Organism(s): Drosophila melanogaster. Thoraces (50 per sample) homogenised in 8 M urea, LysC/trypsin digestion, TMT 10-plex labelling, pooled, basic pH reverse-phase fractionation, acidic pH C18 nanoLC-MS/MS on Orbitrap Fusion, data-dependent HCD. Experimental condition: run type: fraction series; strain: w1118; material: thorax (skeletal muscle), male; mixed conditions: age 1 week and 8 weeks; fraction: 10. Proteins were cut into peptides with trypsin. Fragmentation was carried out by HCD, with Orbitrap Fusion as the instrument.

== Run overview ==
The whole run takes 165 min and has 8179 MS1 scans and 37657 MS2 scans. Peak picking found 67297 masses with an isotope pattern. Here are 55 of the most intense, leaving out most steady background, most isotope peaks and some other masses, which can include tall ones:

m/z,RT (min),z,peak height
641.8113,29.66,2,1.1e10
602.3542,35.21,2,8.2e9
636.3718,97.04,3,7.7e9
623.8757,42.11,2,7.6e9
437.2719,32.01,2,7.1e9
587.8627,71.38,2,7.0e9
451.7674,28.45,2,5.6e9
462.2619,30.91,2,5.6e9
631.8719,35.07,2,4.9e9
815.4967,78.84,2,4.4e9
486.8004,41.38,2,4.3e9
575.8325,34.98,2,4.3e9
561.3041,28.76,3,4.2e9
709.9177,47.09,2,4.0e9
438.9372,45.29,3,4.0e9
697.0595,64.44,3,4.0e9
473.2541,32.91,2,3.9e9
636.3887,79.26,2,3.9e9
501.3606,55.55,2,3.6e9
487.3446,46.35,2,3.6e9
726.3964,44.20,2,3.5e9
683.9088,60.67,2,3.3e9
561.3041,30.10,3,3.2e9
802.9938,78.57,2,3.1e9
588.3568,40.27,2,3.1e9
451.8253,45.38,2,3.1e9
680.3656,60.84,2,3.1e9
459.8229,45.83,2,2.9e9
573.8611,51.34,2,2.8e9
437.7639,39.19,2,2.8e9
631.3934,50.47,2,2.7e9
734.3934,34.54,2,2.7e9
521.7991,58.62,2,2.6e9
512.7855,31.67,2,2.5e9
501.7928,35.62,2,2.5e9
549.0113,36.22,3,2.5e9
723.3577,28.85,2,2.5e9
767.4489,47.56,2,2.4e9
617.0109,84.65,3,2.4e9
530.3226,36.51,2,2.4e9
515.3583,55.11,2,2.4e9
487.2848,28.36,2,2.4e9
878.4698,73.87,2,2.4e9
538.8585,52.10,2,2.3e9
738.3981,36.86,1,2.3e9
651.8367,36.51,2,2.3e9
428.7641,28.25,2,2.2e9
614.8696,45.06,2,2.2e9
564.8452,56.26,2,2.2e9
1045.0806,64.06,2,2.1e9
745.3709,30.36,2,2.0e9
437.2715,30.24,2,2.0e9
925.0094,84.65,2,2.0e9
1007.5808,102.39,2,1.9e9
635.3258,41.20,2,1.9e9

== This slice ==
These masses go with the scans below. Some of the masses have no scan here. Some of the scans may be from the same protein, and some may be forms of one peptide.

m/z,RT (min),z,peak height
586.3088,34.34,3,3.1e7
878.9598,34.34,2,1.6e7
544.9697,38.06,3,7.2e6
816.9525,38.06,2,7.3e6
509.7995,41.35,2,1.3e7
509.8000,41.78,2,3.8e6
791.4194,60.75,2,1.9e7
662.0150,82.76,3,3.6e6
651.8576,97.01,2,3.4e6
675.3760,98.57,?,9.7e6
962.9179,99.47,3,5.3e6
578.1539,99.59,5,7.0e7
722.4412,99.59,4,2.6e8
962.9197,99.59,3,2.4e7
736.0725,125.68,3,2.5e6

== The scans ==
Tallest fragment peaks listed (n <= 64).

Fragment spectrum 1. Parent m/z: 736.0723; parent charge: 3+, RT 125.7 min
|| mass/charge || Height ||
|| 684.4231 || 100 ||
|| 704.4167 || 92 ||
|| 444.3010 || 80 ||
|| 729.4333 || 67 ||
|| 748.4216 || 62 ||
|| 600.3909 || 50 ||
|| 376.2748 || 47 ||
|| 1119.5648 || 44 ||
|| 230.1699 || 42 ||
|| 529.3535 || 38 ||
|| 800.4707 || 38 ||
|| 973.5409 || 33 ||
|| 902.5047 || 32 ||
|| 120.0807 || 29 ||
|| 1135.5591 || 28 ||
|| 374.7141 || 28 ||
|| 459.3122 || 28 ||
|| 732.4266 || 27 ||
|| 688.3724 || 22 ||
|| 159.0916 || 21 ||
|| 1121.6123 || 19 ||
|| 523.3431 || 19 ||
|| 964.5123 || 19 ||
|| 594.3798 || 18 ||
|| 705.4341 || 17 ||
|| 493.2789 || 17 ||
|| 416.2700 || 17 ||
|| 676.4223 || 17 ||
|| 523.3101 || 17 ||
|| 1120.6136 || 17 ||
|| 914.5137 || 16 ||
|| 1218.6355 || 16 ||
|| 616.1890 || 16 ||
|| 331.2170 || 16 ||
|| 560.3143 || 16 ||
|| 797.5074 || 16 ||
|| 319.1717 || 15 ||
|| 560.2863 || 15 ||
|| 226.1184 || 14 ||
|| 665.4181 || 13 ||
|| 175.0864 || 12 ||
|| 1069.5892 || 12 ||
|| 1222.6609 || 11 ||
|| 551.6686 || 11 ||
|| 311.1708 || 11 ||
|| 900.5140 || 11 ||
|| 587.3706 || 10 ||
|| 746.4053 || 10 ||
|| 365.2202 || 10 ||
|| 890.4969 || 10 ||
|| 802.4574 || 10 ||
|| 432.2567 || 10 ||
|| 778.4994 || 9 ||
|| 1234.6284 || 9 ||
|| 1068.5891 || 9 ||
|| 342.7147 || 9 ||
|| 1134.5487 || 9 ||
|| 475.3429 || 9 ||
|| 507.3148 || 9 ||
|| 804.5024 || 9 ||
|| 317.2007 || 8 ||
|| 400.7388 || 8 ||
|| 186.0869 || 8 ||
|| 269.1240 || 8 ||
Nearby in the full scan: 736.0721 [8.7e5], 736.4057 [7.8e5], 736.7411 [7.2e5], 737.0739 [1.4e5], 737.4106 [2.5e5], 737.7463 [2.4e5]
Fragment matches: 319.17 y3+ +GSR, 432.26 y4+ +L, 560.31 y5+ +Q, 688.37 y6+ +Q, 902.50 y8+ +TL, 973.54 y9+ +A, 1120.61 y10+ +F, 317.20 b1+ +[+229.1629]-S, 416.27 b2+ +V, 529.35 b3+ +L, 600.39 b4+ +A, 729.43 b5+ +E, 800.47 b6+ +A, 914.51 b7+ +N, 1068.59 b9-H2O+, 120.08 imm F, 230.17 cleaved tag, 1069.59 b9-H2O+ M+1, 1121.61 y10+ M+1
Leading candidate: [+229.1629]-SVLAEANATFATLQQLGSR, 0.99

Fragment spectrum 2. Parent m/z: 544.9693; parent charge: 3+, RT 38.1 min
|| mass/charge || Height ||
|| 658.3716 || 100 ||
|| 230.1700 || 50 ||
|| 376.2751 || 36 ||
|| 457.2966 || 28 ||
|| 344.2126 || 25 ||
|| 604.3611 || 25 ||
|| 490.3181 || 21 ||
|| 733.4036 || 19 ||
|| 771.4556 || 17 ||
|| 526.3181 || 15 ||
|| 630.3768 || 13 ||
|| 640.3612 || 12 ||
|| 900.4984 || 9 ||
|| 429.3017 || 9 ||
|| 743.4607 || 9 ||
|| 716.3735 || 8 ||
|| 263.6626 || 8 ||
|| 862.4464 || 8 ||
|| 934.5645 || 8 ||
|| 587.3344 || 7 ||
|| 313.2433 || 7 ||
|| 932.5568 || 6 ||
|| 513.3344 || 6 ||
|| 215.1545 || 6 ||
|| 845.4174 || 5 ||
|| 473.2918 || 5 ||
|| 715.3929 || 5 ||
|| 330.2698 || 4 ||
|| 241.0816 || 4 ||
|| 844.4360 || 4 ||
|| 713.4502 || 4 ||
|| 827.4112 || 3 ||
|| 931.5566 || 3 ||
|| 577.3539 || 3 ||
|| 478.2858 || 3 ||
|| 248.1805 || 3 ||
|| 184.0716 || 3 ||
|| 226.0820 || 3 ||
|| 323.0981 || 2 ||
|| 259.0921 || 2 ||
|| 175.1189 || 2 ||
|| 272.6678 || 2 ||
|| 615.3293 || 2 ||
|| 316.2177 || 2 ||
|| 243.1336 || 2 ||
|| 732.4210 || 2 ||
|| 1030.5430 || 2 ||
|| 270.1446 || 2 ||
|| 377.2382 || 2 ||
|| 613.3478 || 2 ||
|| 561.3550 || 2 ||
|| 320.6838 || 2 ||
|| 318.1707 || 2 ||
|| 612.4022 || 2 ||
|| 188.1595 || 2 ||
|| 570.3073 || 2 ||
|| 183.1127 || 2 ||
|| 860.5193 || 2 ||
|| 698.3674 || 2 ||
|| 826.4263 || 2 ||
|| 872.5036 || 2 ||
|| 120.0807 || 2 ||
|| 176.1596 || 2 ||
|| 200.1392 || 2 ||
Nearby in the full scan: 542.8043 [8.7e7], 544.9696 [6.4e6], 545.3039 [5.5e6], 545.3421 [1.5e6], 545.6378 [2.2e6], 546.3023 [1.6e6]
Fragment matches: 376.28 y1+ +K[+229.1629], 490.32 y2+ +N, 604.36 y3+ +N, 733.40 y4+ +E, 862.45 y5+ +E, 344.21 b1+ +[+229.1629]-N, 457.30 b2+ +I, 658.37 b4+ +SN, 771.46 b5+ +I, 900.50 b6+ +E, 473.29 y2-NH3+, 587.33 y3-NH3+, 715.39 y4-H2O+, 716.37 y4-NH3+, 844.44 y5-H2O+, 845.42 y5-NH3+, 526.32 b3-H2O+, 640.36 b4-H2O+, 316.22 a1+, 429.30 a2+, 630.38 a4+, 743.46 a5+, 872.50 a6+, 241.08 int(EE-H2O), 243.13 int(IE), 259.09 int(EE), 230.17 cleaved tag
Leading candidate: [+229.1629]-NISNIEENNK[+229.1629], 0.99

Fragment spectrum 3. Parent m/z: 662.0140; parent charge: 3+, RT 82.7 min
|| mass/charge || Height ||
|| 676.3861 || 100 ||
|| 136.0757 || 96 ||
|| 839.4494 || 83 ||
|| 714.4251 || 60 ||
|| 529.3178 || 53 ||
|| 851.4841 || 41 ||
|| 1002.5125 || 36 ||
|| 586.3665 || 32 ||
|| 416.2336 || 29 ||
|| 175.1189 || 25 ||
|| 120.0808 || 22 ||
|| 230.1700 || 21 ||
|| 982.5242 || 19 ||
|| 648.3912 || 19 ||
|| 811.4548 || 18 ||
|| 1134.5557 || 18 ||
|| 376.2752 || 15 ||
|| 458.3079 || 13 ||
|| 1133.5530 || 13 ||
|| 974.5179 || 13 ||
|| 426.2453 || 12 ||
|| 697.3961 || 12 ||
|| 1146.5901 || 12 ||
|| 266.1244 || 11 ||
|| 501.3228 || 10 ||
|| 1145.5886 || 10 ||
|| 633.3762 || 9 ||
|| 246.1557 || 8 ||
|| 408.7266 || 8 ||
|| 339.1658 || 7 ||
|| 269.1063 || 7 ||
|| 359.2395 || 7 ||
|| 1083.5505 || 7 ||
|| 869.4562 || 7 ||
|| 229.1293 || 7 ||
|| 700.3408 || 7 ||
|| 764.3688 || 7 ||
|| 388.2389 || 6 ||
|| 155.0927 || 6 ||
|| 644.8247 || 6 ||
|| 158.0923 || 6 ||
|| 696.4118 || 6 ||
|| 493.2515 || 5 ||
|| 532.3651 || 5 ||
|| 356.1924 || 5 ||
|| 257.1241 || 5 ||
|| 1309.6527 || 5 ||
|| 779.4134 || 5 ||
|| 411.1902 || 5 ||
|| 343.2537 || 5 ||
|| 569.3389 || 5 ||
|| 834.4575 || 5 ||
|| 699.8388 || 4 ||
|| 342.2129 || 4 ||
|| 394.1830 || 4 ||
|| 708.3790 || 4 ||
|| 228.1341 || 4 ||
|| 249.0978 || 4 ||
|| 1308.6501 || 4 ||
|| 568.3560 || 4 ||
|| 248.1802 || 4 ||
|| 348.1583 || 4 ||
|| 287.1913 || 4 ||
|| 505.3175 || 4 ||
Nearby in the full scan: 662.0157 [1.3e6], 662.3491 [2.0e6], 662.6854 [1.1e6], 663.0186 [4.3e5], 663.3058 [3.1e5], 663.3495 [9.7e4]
Fragment matches: 175.12 y1+ +R, 246.16 y2+ +A, 359.24 y3+ +I, 458.31 y4+ +V, 586.37 y5+ +Q, 714.43 y6+ +Q, 851.48 y7+ +H, 426.25 y7++, 982.52 y8+ +M, 1145.59 y9+ +Y, 1308.65 y10+ +Y, 287.19 b1+ +[+229.1629]-G, 416.23 b2+ +E, 529.32 b3+ +L, 676.39 b4+ +F, 839.45 b5+ +Y, 1002.51 b6+ +Y, 1133.55 b7+ +M, 699.84 b9++ +HQ, 158.09 y1-NH3+, 229.13 y2-NH3+, 342.21 y3-NH3+, 569.34 y5-NH3+, 697.40 y6-NH3+, 834.46 y7-NH3+, 388.24 a2+, 501.32 a3+, 648.39 a4+, 811.45 a5+, 974.52 a6+, 228.13 int(QV), 257.12 int(QQ), 266.12 int(HQ), 269.11 int(MH), 356.19 int(QQV), 394.18 int(HQQ), 493.25 int(HQQV), 120.08 imm F, 136.08 imm Y, 230.17 cleaved tag, 700.34 b9++ M+1, 1134.56 b7+ M+1, 1146.59 y9+ M+1, 1309.65 y10+ M+1
Leading candidate: [+229.1629]-GELFYYMHQQVIAR, 0.99

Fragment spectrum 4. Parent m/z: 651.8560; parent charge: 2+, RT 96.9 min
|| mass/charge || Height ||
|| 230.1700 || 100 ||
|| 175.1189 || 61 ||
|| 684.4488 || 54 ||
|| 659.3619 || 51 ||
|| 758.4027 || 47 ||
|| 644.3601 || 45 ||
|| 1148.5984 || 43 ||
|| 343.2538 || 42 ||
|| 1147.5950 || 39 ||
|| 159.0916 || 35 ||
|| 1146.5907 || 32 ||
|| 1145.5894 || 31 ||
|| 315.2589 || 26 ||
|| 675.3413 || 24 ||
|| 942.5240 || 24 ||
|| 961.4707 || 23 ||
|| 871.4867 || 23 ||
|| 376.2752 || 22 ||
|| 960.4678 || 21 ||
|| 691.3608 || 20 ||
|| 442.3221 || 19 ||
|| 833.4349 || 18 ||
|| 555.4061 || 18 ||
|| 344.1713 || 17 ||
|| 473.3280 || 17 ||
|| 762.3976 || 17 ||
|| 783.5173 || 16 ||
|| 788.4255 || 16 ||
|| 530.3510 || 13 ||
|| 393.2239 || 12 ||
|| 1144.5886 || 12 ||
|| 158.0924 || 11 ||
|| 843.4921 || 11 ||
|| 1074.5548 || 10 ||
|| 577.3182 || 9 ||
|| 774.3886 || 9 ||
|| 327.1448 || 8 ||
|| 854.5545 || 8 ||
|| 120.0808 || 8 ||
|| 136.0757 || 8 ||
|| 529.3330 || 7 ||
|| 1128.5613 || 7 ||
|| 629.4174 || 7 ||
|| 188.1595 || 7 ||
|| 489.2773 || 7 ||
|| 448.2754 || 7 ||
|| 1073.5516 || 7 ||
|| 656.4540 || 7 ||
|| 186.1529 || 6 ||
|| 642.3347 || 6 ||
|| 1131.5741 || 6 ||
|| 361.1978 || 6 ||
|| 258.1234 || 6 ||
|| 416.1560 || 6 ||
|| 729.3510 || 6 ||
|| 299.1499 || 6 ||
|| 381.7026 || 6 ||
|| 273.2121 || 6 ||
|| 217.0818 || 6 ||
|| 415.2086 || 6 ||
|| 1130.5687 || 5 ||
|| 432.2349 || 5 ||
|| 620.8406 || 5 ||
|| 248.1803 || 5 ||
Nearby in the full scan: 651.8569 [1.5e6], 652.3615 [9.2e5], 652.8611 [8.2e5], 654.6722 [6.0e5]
Fragment matches: 175.12 y1+ +R, 361.20 y2+ +W, 432.23 y3+ +A, 659.36 y5+ +NL, 774.39 y6+ +D, 960.47 y7+ +W, 343.25 b1+ +[+229.1629]-L, 529.33 b2+ +W, 644.36 b3+ +D, 758.40 b4+ +N, 871.49 b5+ +L, 942.52 b6+ +A, 158.09 y1-NH3+, 344.17 y2-NH3+, 415.21 y3-NH3+, 642.33 y5-NH3+, 315.26 a1+, 843.49 a5+, 416.16 int(WDN), 159.09 imm W, 230.17 cleaved tag, 961.47 y7+ M+1
Leading candidate: [+229.1629]-LWDNLAWR, 0.90

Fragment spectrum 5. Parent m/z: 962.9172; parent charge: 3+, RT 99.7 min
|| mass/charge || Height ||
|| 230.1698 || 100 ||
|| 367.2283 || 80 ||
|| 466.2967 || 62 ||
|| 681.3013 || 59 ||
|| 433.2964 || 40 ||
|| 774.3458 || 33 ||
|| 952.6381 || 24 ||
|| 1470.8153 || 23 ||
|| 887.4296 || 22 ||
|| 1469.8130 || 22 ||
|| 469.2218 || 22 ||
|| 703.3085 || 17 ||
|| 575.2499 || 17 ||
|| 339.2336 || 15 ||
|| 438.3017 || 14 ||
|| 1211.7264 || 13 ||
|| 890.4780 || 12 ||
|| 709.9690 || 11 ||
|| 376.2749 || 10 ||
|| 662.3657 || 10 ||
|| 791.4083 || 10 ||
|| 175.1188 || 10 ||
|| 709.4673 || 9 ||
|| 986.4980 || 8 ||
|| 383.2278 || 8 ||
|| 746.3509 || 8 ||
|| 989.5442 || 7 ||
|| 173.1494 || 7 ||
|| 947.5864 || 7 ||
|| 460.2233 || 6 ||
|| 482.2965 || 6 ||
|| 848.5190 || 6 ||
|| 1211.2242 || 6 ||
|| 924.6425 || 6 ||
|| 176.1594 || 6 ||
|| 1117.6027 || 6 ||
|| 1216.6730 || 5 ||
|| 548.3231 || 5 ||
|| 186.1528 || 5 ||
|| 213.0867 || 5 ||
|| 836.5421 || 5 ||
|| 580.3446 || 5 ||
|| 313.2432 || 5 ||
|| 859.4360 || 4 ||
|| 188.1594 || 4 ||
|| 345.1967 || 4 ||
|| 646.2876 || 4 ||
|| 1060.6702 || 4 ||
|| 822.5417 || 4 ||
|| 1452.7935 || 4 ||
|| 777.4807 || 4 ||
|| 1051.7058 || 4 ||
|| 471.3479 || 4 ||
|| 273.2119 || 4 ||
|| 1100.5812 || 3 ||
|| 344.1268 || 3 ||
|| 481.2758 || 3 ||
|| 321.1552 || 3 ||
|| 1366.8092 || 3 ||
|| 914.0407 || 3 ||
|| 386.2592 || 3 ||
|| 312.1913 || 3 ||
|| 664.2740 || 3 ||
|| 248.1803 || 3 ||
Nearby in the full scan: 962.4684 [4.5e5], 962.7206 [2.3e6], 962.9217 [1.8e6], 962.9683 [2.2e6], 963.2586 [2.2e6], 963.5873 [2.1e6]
Fragment matches: 376.27 y1+ +K[+229.1629], 433.30 y2+ +G, 548.32 y3+ +D, 662.37 y4+ +N, 791.41 y5+ +E, 890.48 y6+ +V, 989.54 y7+ +V, 1117.60 y8+ +Q, 1216.67 y9+ +V, 1469.81 y12+ +PGV, 914.04 y13++ +K[+229.1629], 1211.22 y19++, 367.23 b1+ +[+229.1629]-H, 466.30 b2+ +V, 777.48 b5+ +PTL, 848.52 b6+ +A, 947.59 b7+ +V, 1060.67 b8+ +L, 709.47 b9++ +K[+229.1629], 1100.58 y8-NH3+, 1452.79 y12-NH3+, 339.23 a1+, 438.30 a2+, 312.19 int(PTL), 383.23 int(PTLA), 471.35 int(LK[+229.1629]), 481.28 int(PGVVQ), 482.30 int(PTLAV), 580.34 int(PGVVQV), 230.17 cleaved tag, 709.97 b9++ M+1, 1211.73 y19++ M+1, 1470.82 y12+ M+1
Leading candidate: [+229.1629]-HVPTLAVLK[+229.1629]PGVVQVVENDGK[+229.1629], 0.99

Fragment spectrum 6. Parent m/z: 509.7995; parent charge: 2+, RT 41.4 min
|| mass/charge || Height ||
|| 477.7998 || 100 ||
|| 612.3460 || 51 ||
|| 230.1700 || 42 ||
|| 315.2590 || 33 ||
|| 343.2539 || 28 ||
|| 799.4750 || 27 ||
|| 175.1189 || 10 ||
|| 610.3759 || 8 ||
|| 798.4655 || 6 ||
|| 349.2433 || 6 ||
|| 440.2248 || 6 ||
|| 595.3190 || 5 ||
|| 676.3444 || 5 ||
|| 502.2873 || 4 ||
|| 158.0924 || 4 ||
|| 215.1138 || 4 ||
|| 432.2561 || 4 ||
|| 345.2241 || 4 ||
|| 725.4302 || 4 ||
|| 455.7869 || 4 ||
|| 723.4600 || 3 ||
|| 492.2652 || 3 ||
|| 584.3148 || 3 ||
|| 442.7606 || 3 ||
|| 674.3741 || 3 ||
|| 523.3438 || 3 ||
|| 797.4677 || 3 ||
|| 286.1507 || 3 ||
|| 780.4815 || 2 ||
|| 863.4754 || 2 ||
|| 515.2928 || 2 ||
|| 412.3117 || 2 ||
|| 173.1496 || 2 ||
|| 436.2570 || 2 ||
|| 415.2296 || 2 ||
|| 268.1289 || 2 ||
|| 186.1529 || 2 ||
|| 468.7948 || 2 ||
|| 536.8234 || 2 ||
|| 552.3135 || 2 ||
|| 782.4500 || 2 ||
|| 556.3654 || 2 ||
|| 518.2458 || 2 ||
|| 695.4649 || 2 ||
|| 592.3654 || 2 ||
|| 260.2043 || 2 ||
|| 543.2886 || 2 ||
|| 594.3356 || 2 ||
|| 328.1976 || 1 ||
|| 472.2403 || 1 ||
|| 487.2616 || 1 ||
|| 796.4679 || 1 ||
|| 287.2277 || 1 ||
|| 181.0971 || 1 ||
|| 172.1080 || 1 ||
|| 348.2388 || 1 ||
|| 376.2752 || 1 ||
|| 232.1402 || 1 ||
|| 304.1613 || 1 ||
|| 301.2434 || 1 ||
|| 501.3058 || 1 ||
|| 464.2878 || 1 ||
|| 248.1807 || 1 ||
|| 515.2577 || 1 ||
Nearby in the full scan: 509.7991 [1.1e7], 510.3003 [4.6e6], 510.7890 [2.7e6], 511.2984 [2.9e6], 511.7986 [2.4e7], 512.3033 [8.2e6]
Fragment matches: 175.12 y1+ +R, 232.14 y2+ +G, 345.22 y3+ +L, 432.26 y4+ +S, 676.34 y6+ +PM[+15.9949], 343.25 b1+ +[+229.1629]-I, 674.37 b4+ +PM[+15.9949]S, 158.09 y1-NH3+, 215.11 y2-NH3+, 328.20 y3-NH3+, 415.23 y4-NH3+, 515.29 y5-CH4SO+, 612.35 y6-CH4SO+, 523.34 b3-CH4SO+, 610.38 b4-CH4SO+, 723.46 b5-CH4SO+, 780.48 b6-CH4SO+, 315.26 a1+, 412.31 a2+, 477.80 prec-CH4SO++, 230.17 cleaved tag
Leading candidate: [+229.1629]-IPM[+15.9949]SLGR, 0.99

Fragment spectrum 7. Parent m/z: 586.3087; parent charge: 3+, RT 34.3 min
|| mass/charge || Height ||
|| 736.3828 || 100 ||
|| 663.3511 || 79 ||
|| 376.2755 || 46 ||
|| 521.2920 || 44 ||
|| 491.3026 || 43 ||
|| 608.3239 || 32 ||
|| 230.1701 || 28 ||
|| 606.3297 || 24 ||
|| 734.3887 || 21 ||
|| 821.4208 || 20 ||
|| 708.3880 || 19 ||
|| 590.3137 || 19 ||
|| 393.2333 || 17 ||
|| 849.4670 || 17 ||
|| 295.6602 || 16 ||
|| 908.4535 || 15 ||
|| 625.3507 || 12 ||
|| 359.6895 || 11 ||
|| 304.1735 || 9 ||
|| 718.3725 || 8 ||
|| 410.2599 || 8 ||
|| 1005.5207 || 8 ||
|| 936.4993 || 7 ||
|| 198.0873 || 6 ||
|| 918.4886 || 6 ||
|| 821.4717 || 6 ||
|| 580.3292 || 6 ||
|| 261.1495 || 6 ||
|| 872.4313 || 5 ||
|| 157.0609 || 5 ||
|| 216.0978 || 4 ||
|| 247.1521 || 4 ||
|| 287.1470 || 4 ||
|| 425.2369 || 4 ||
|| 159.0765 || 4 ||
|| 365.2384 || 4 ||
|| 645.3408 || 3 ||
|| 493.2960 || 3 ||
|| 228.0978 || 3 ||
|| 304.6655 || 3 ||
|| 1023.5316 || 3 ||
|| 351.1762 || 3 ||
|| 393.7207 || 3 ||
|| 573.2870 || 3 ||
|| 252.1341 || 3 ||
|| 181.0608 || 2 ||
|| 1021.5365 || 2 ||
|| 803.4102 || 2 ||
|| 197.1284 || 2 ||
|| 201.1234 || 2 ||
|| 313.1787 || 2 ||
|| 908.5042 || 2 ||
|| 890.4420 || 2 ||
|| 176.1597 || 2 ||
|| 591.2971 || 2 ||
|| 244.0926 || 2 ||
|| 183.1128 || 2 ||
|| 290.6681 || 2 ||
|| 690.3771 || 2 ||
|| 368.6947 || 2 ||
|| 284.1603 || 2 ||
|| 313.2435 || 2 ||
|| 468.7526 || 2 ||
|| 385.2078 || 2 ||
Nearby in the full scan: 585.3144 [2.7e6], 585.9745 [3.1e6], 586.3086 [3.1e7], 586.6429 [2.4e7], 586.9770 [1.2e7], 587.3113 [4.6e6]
Fragment matches: 376.28 y1+ +K[+229.1629], 491.30 y2+ +D, 606.33 y3+ +D, 663.35 y4+ +G, 734.39 y5+ +A, 821.42 y6+ +S, 908.45 y7+ +S, 1021.54 y8+ +L, 393.23 b1+ +[+229.1629]-Y, 521.29 b2+ +Q, 608.32 b3+ +S, 736.38 b4+ +Q, 849.47 b5+ +L, 936.50 b6+ +S, 1023.53 b7+ +S, 645.34 y4-H2O+, 803.41 y6-H2O+, 890.44 y7-H2O+, 590.31 b3-H2O+, 591.30 b3-NH3+, 718.37 b4-H2O+, 918.49 b6-H2O+, 1005.52 b7-H2O+, 365.24 a1+, 493.30 a2+, 580.33 a3+, 708.39 a4+, 821.47 a5+, 908.50 a6+, 159.08 int(SA), 183.11 int(LS-H2O), 198.09 int(QS-H2O), 201.12 int(LS), 216.10 int(QS), 244.09 int(AGD), 230.17 cleaved tag
Leading candidate: [+229.1629]-YQSQLSSAGDDK[+229.1629], 0.99

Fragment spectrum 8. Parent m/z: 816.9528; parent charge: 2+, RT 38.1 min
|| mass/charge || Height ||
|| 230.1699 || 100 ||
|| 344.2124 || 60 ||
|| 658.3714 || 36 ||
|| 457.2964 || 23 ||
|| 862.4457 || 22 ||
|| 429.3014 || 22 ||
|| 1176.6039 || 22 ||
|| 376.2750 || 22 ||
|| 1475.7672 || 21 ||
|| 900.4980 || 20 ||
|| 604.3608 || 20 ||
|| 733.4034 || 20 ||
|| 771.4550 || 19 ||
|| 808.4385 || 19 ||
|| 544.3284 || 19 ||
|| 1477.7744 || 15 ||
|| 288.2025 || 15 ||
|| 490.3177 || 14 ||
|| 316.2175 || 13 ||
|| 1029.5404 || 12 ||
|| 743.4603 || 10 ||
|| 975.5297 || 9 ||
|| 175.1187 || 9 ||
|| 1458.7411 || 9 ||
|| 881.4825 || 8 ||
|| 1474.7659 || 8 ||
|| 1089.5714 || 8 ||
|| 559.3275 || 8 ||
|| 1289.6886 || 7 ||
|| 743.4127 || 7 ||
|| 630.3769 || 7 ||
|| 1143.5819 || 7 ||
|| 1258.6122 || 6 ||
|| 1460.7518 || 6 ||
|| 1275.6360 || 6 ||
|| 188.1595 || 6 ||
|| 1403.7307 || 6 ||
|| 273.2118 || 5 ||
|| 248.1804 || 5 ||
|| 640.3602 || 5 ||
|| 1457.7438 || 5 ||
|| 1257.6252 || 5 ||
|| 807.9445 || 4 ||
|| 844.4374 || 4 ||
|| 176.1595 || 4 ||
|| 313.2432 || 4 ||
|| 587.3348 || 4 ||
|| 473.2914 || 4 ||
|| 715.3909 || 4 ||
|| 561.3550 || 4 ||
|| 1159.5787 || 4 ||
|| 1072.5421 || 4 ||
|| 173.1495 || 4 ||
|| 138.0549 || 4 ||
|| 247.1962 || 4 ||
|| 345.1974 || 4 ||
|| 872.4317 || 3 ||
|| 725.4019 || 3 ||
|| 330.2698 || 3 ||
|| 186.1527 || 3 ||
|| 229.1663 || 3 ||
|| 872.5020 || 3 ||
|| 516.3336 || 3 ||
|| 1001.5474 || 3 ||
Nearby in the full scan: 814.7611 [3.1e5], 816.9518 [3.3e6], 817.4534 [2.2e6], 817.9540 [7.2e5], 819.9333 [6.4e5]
Same neutral mass as scan 2, in a different charge state and at about the same time. The peaks in common include that scan's b4+, b5+, b6+, y1+, y2+, y3+, y4+ and y5+.
Fragment matches: 376.28 y1+ +K[+229.1629], 490.32 y2+ +N, 604.36 y3+ +N, 733.40 y4+ +E, 862.45 y5+ +E, 975.53 y6+ +I, 1089.57 y7+ +N, 1176.60 y8+ +S, 1289.69 y9+ +I, 344.21 b1+ +[+229.1629]-N, 457.30 b2+ +I, 544.33 b3+ +S, 658.37 b4+ +N, 771.46 b5+ +I, 900.50 b6+ +E, 1029.54 b7+ +E, 1143.58 b8+ +N, 1257.63 b9+ +N, 473.29 y2-NH3+, 587.33 y3-NH3+, 715.39 y4-H2O+, 844.44 y5-H2O+, 1072.54 y7-NH3+, 1159.58 y8-NH3+, 640.36 b4-H2O+, 316.22 a1+, 429.30 a2+, 516.33 a3+, 630.38 a4+, 743.46 a5+, 872.50 a6+, 1001.55 a7+, 807.94 prec-H2O++, 808.44 prec-NH3++, 230.17 cleaved tag
Leading candidate: [+229.1629]-NISNIEENNK[+229.1629], 0.99

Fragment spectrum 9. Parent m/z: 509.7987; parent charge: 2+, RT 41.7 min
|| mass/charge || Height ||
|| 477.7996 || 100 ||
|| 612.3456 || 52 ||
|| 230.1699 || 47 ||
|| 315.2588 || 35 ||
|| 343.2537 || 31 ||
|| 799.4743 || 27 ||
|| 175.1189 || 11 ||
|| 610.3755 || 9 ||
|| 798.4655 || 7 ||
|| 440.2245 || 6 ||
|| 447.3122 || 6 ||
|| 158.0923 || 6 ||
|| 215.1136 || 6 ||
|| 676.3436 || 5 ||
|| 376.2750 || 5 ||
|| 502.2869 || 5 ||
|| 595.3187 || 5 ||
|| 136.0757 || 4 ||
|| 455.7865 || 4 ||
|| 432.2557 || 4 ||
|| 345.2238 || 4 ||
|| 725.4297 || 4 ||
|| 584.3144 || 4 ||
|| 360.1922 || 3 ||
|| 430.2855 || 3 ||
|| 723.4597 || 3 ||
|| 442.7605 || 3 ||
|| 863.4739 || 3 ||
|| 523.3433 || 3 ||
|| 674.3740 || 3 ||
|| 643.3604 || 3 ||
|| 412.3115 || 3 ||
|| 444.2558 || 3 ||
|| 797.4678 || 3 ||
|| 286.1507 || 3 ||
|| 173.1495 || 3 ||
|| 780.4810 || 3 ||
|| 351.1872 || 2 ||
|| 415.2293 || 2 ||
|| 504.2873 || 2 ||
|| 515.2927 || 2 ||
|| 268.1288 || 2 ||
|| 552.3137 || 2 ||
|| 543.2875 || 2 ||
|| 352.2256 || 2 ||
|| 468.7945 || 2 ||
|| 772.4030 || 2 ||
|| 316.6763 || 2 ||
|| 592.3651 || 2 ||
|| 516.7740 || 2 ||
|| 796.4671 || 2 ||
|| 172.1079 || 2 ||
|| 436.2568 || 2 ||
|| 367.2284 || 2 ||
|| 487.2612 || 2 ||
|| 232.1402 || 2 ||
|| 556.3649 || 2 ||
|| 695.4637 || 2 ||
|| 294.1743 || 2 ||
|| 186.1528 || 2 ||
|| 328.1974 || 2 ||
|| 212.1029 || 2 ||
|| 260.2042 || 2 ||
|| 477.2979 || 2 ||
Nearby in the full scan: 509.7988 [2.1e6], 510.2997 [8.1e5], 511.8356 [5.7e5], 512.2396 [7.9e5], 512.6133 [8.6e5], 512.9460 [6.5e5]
Same precursor as scan 6 and at about the same time. Recurring here: scan 6's b1+, b4+, y1+, y2+, y3+, y4+ and y6+.
Fragment matches: 175.12 y1+ +R, 232.14 y2+ +G, 345.22 y3+ +L, 432.26 y4+ +S, 676.34 y6+ +PM[+15.9949], 343.25 b1+ +[+229.1629]-I, 674.37 b4+ +PM[+15.9949]S, 158.09 y1-NH3+, 215.11 y2-NH3+, 328.20 y3-NH3+, 415.23 y4-NH3+, 515.29 y5-CH4SO+, 612.35 y6-CH4SO+, 523.34 b3-CH4SO+, 610.38 b4-CH4SO+, 723.46 b5-CH4SO+, 780.48 b6-CH4SO+, 315.26 a1+, 412.31 a2+, 477.80 prec-CH4SO++, 230.17 cleaved tag
Leading candidate: [+229.1629]-IPM[+15.9949]SLGR, 0.99

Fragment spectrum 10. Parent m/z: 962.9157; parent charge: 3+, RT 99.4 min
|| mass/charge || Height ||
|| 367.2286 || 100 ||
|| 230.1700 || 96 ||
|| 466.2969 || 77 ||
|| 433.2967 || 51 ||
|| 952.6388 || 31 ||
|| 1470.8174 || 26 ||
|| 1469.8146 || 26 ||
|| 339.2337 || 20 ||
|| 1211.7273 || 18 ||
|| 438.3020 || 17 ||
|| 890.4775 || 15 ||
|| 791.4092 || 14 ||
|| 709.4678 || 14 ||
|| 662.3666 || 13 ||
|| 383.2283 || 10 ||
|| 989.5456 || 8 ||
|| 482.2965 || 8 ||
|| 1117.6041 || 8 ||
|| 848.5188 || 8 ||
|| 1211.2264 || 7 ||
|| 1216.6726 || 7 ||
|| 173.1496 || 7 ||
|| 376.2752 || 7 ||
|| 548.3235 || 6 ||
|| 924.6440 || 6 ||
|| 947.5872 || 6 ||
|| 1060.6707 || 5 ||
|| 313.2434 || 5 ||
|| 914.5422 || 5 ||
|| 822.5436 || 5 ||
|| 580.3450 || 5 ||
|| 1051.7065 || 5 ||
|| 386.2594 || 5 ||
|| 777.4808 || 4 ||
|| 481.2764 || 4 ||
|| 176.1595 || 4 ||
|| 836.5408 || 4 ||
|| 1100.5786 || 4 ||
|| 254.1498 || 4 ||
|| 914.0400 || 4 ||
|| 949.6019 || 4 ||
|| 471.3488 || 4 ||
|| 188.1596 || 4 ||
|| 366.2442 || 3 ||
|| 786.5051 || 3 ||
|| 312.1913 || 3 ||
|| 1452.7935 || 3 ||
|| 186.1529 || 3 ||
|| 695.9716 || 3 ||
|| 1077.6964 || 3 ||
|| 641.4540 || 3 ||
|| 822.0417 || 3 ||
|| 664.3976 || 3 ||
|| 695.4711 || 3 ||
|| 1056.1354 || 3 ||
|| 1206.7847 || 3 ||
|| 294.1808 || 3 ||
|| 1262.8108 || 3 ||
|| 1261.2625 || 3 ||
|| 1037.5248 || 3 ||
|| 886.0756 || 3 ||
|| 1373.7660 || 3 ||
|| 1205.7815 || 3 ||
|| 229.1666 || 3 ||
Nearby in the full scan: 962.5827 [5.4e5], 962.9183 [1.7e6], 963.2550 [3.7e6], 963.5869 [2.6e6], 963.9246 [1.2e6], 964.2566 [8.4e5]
Same precursor as scan 5 and at about the same time. Shared peaks include that scan's y5+, y6+, y7+, y8+, y9+, y12+, y13++ and y19++.
Fragment matches: 376.28 y1+ +K[+229.1629], 433.30 y2+ +G, 548.32 y3+ +D, 662.37 y4+ +N, 791.41 y5+ +E, 890.48 y6+ +V, 989.55 y7+ +V, 1117.60 y8+ +Q, 1216.67 y9+ +V, 1469.81 y12+ +PGV, 914.04 y13++ +K[+229.1629], 1211.23 y19++, 367.23 b1+ +[+229.1629]-H, 466.30 b2+ +V, 664.40 b4+ +PT, 777.48 b5+ +L, 848.52 b6+ +A, 947.59 b7+ +V, 1060.67 b8+ +L, 709.47 b9++ +K[+229.1629], 786.51 b11++ +PG, 949.60 b14++ +VVQ, 1100.58 y8-NH3+, 1452.79 y12-NH3+, 339.23 a1+, 438.30 a2+, 254.15 int(PGV), 294.18 int(PTL-H2O), 312.19 int(PTL), 383.23 int(PTLA), 471.35 int(LK[+229.1629]), 481.28 int(PGVVQ), 482.30 int(PTLAV), 580.35 int(PGVVQV), 641.45 int(AVLK[+229.1629]), 230.17 cleaved tag, 914.54 y13++ M+1, 1211.73 y19++ M+1, 1470.82 y12+ M+1
Leading candidate: [+229.1629]-HVPTLAVLK[+229.1629]PGVVQVVENDGK[+229.1629], 0.99

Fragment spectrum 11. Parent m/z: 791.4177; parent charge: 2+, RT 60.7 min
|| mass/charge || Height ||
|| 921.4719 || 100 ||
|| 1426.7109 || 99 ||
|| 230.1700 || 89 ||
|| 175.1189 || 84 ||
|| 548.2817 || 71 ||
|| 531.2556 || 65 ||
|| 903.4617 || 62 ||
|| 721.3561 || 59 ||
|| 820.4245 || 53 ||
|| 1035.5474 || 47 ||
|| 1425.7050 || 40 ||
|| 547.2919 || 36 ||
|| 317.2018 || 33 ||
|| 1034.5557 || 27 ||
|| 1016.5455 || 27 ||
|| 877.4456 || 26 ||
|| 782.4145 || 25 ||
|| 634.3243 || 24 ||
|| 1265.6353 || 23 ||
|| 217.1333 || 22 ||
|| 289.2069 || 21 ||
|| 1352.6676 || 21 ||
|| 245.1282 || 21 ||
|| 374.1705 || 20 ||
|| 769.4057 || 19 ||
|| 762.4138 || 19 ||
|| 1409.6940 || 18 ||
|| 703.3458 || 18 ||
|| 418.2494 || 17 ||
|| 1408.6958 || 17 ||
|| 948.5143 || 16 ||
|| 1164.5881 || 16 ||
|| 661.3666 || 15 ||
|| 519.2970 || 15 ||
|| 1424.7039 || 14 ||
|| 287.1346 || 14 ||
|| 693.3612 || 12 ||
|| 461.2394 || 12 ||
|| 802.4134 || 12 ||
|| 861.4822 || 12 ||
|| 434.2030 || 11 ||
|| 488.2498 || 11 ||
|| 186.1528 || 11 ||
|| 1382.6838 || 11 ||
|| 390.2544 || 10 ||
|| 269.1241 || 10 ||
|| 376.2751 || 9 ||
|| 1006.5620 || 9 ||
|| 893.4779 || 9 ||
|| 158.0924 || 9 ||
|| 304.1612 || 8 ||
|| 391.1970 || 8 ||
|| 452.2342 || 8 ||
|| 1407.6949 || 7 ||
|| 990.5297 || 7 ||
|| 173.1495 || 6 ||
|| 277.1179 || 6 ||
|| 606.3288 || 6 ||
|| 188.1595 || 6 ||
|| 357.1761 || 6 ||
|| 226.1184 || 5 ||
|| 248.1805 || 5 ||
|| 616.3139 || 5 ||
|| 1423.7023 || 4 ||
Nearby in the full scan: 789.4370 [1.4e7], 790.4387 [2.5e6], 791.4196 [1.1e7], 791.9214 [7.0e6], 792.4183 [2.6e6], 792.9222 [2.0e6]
Fragment matches: 175.12 y1+ +R, 304.16 y2+ +E, 548.28 y4+ +PF, 661.37 y5+ +I, 762.41 y6+ +T, 861.48 y7+ +V, 948.51 y8+ +S, 1035.55 y9+ +S, 1164.59 y10+ +E, 1265.64 y11+ +T, 317.20 b1+ +[+229.1629]-S, 418.25 b2+ +T, 547.29 b3+ +E, 634.32 b4+ +S, 721.36 b5+ +S, 820.42 b6+ +V, 921.47 b7+ +T, 1034.56 b8+ +I, 158.09 y1-NH3+, 287.13 y2-NH3+, 434.20 y3-NH3+, 531.26 y4-NH3+, 616.31 b4-H2O+, 703.35 b5-H2O+, 802.41 b6-H2O+, 903.46 b7-H2O+, 1016.55 b8-H2O+, 289.21 a1+, 390.25 a2+, 519.30 a3+, 606.33 a4+, 693.36 a5+, 893.48 a7+, 1006.56 a8+, 782.41 prec-H2O++, 217.13 int(PF-CO), 245.13 int(PF), 277.12 int(FE), 374.17 int(PFE), 230.17 cleaved tag
Leading candidate: [+229.1629]-STESSVTIPFER, 0.99

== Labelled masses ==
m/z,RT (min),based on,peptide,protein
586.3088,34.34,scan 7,[+229.1629]-YQSQLSSAGDDK[+229.1629],ATPsyndelta
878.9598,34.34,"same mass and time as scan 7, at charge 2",[+229.1629]-YQSQLSSAGDDK[+229.1629],ATPsyndelta
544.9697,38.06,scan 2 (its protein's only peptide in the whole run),[+229.1629]-NISNIEENNK[+229.1629],Ufd4 (rests on one peptide)
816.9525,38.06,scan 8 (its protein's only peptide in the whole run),[+229.1629]-NISNIEENNK[+229.1629],Ufd4 (rests on one peptide)
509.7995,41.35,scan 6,[+229.1629]-IPM[+15.9949]SLGR,PPO2
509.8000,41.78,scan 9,[+229.1629]-IPM[+15.9949]SLGR,PPO2
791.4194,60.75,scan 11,[+229.1629]-STESSVTIPFER,PPO2 (or a close relative)
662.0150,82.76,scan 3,[+229.1629]-GELFYYMHQQVIAR,PPO2
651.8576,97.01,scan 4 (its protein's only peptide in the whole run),[+229.1629]-LWDNLAWR,AT29938p (Q8T8U3) (rests on one peptide)
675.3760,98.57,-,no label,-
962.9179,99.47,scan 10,[+229.1629]-HVPTLAVLK[+229.1629]PGVVQVVENDGK[+229.1629],ATPsyndelta
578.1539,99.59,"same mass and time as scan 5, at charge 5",[+229.1629]-HVPTLAVLK[+229.1629]PGVVQVVENDGK[+229.1629],ATPsyndelta
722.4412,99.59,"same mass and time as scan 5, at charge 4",[+229.1629]-HVPTLAVLK[+229.1629]PGVVQVVENDGK[+229.1629],ATPsyndelta
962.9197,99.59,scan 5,[+229.1629]-HVPTLAVLK[+229.1629]PGVVQVVENDGK[+229.1629],ATPsyndelta
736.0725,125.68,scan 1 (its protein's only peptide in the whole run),[+229.1629]-SVLAEANATFATLQQLGSR,Nup75 (rests on one peptide)

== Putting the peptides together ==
- Scans 3, 6, 9 and 11: 3 peptides of Phenoloxidase 2 (PPO2, Q9V521). These scans cover residues 71-77, 231-244 and 547-558 of its 684 residues. 1 of the peptides could also come from a close relative.
- Scans 5, 7 and 10: 2 peptides of ATP synthase F(1) complex subunit delta, mitochondrial (ATPsyndelta, Q9W2X6). These scans cover residues 62-82 and 126-137 of its 157 residues.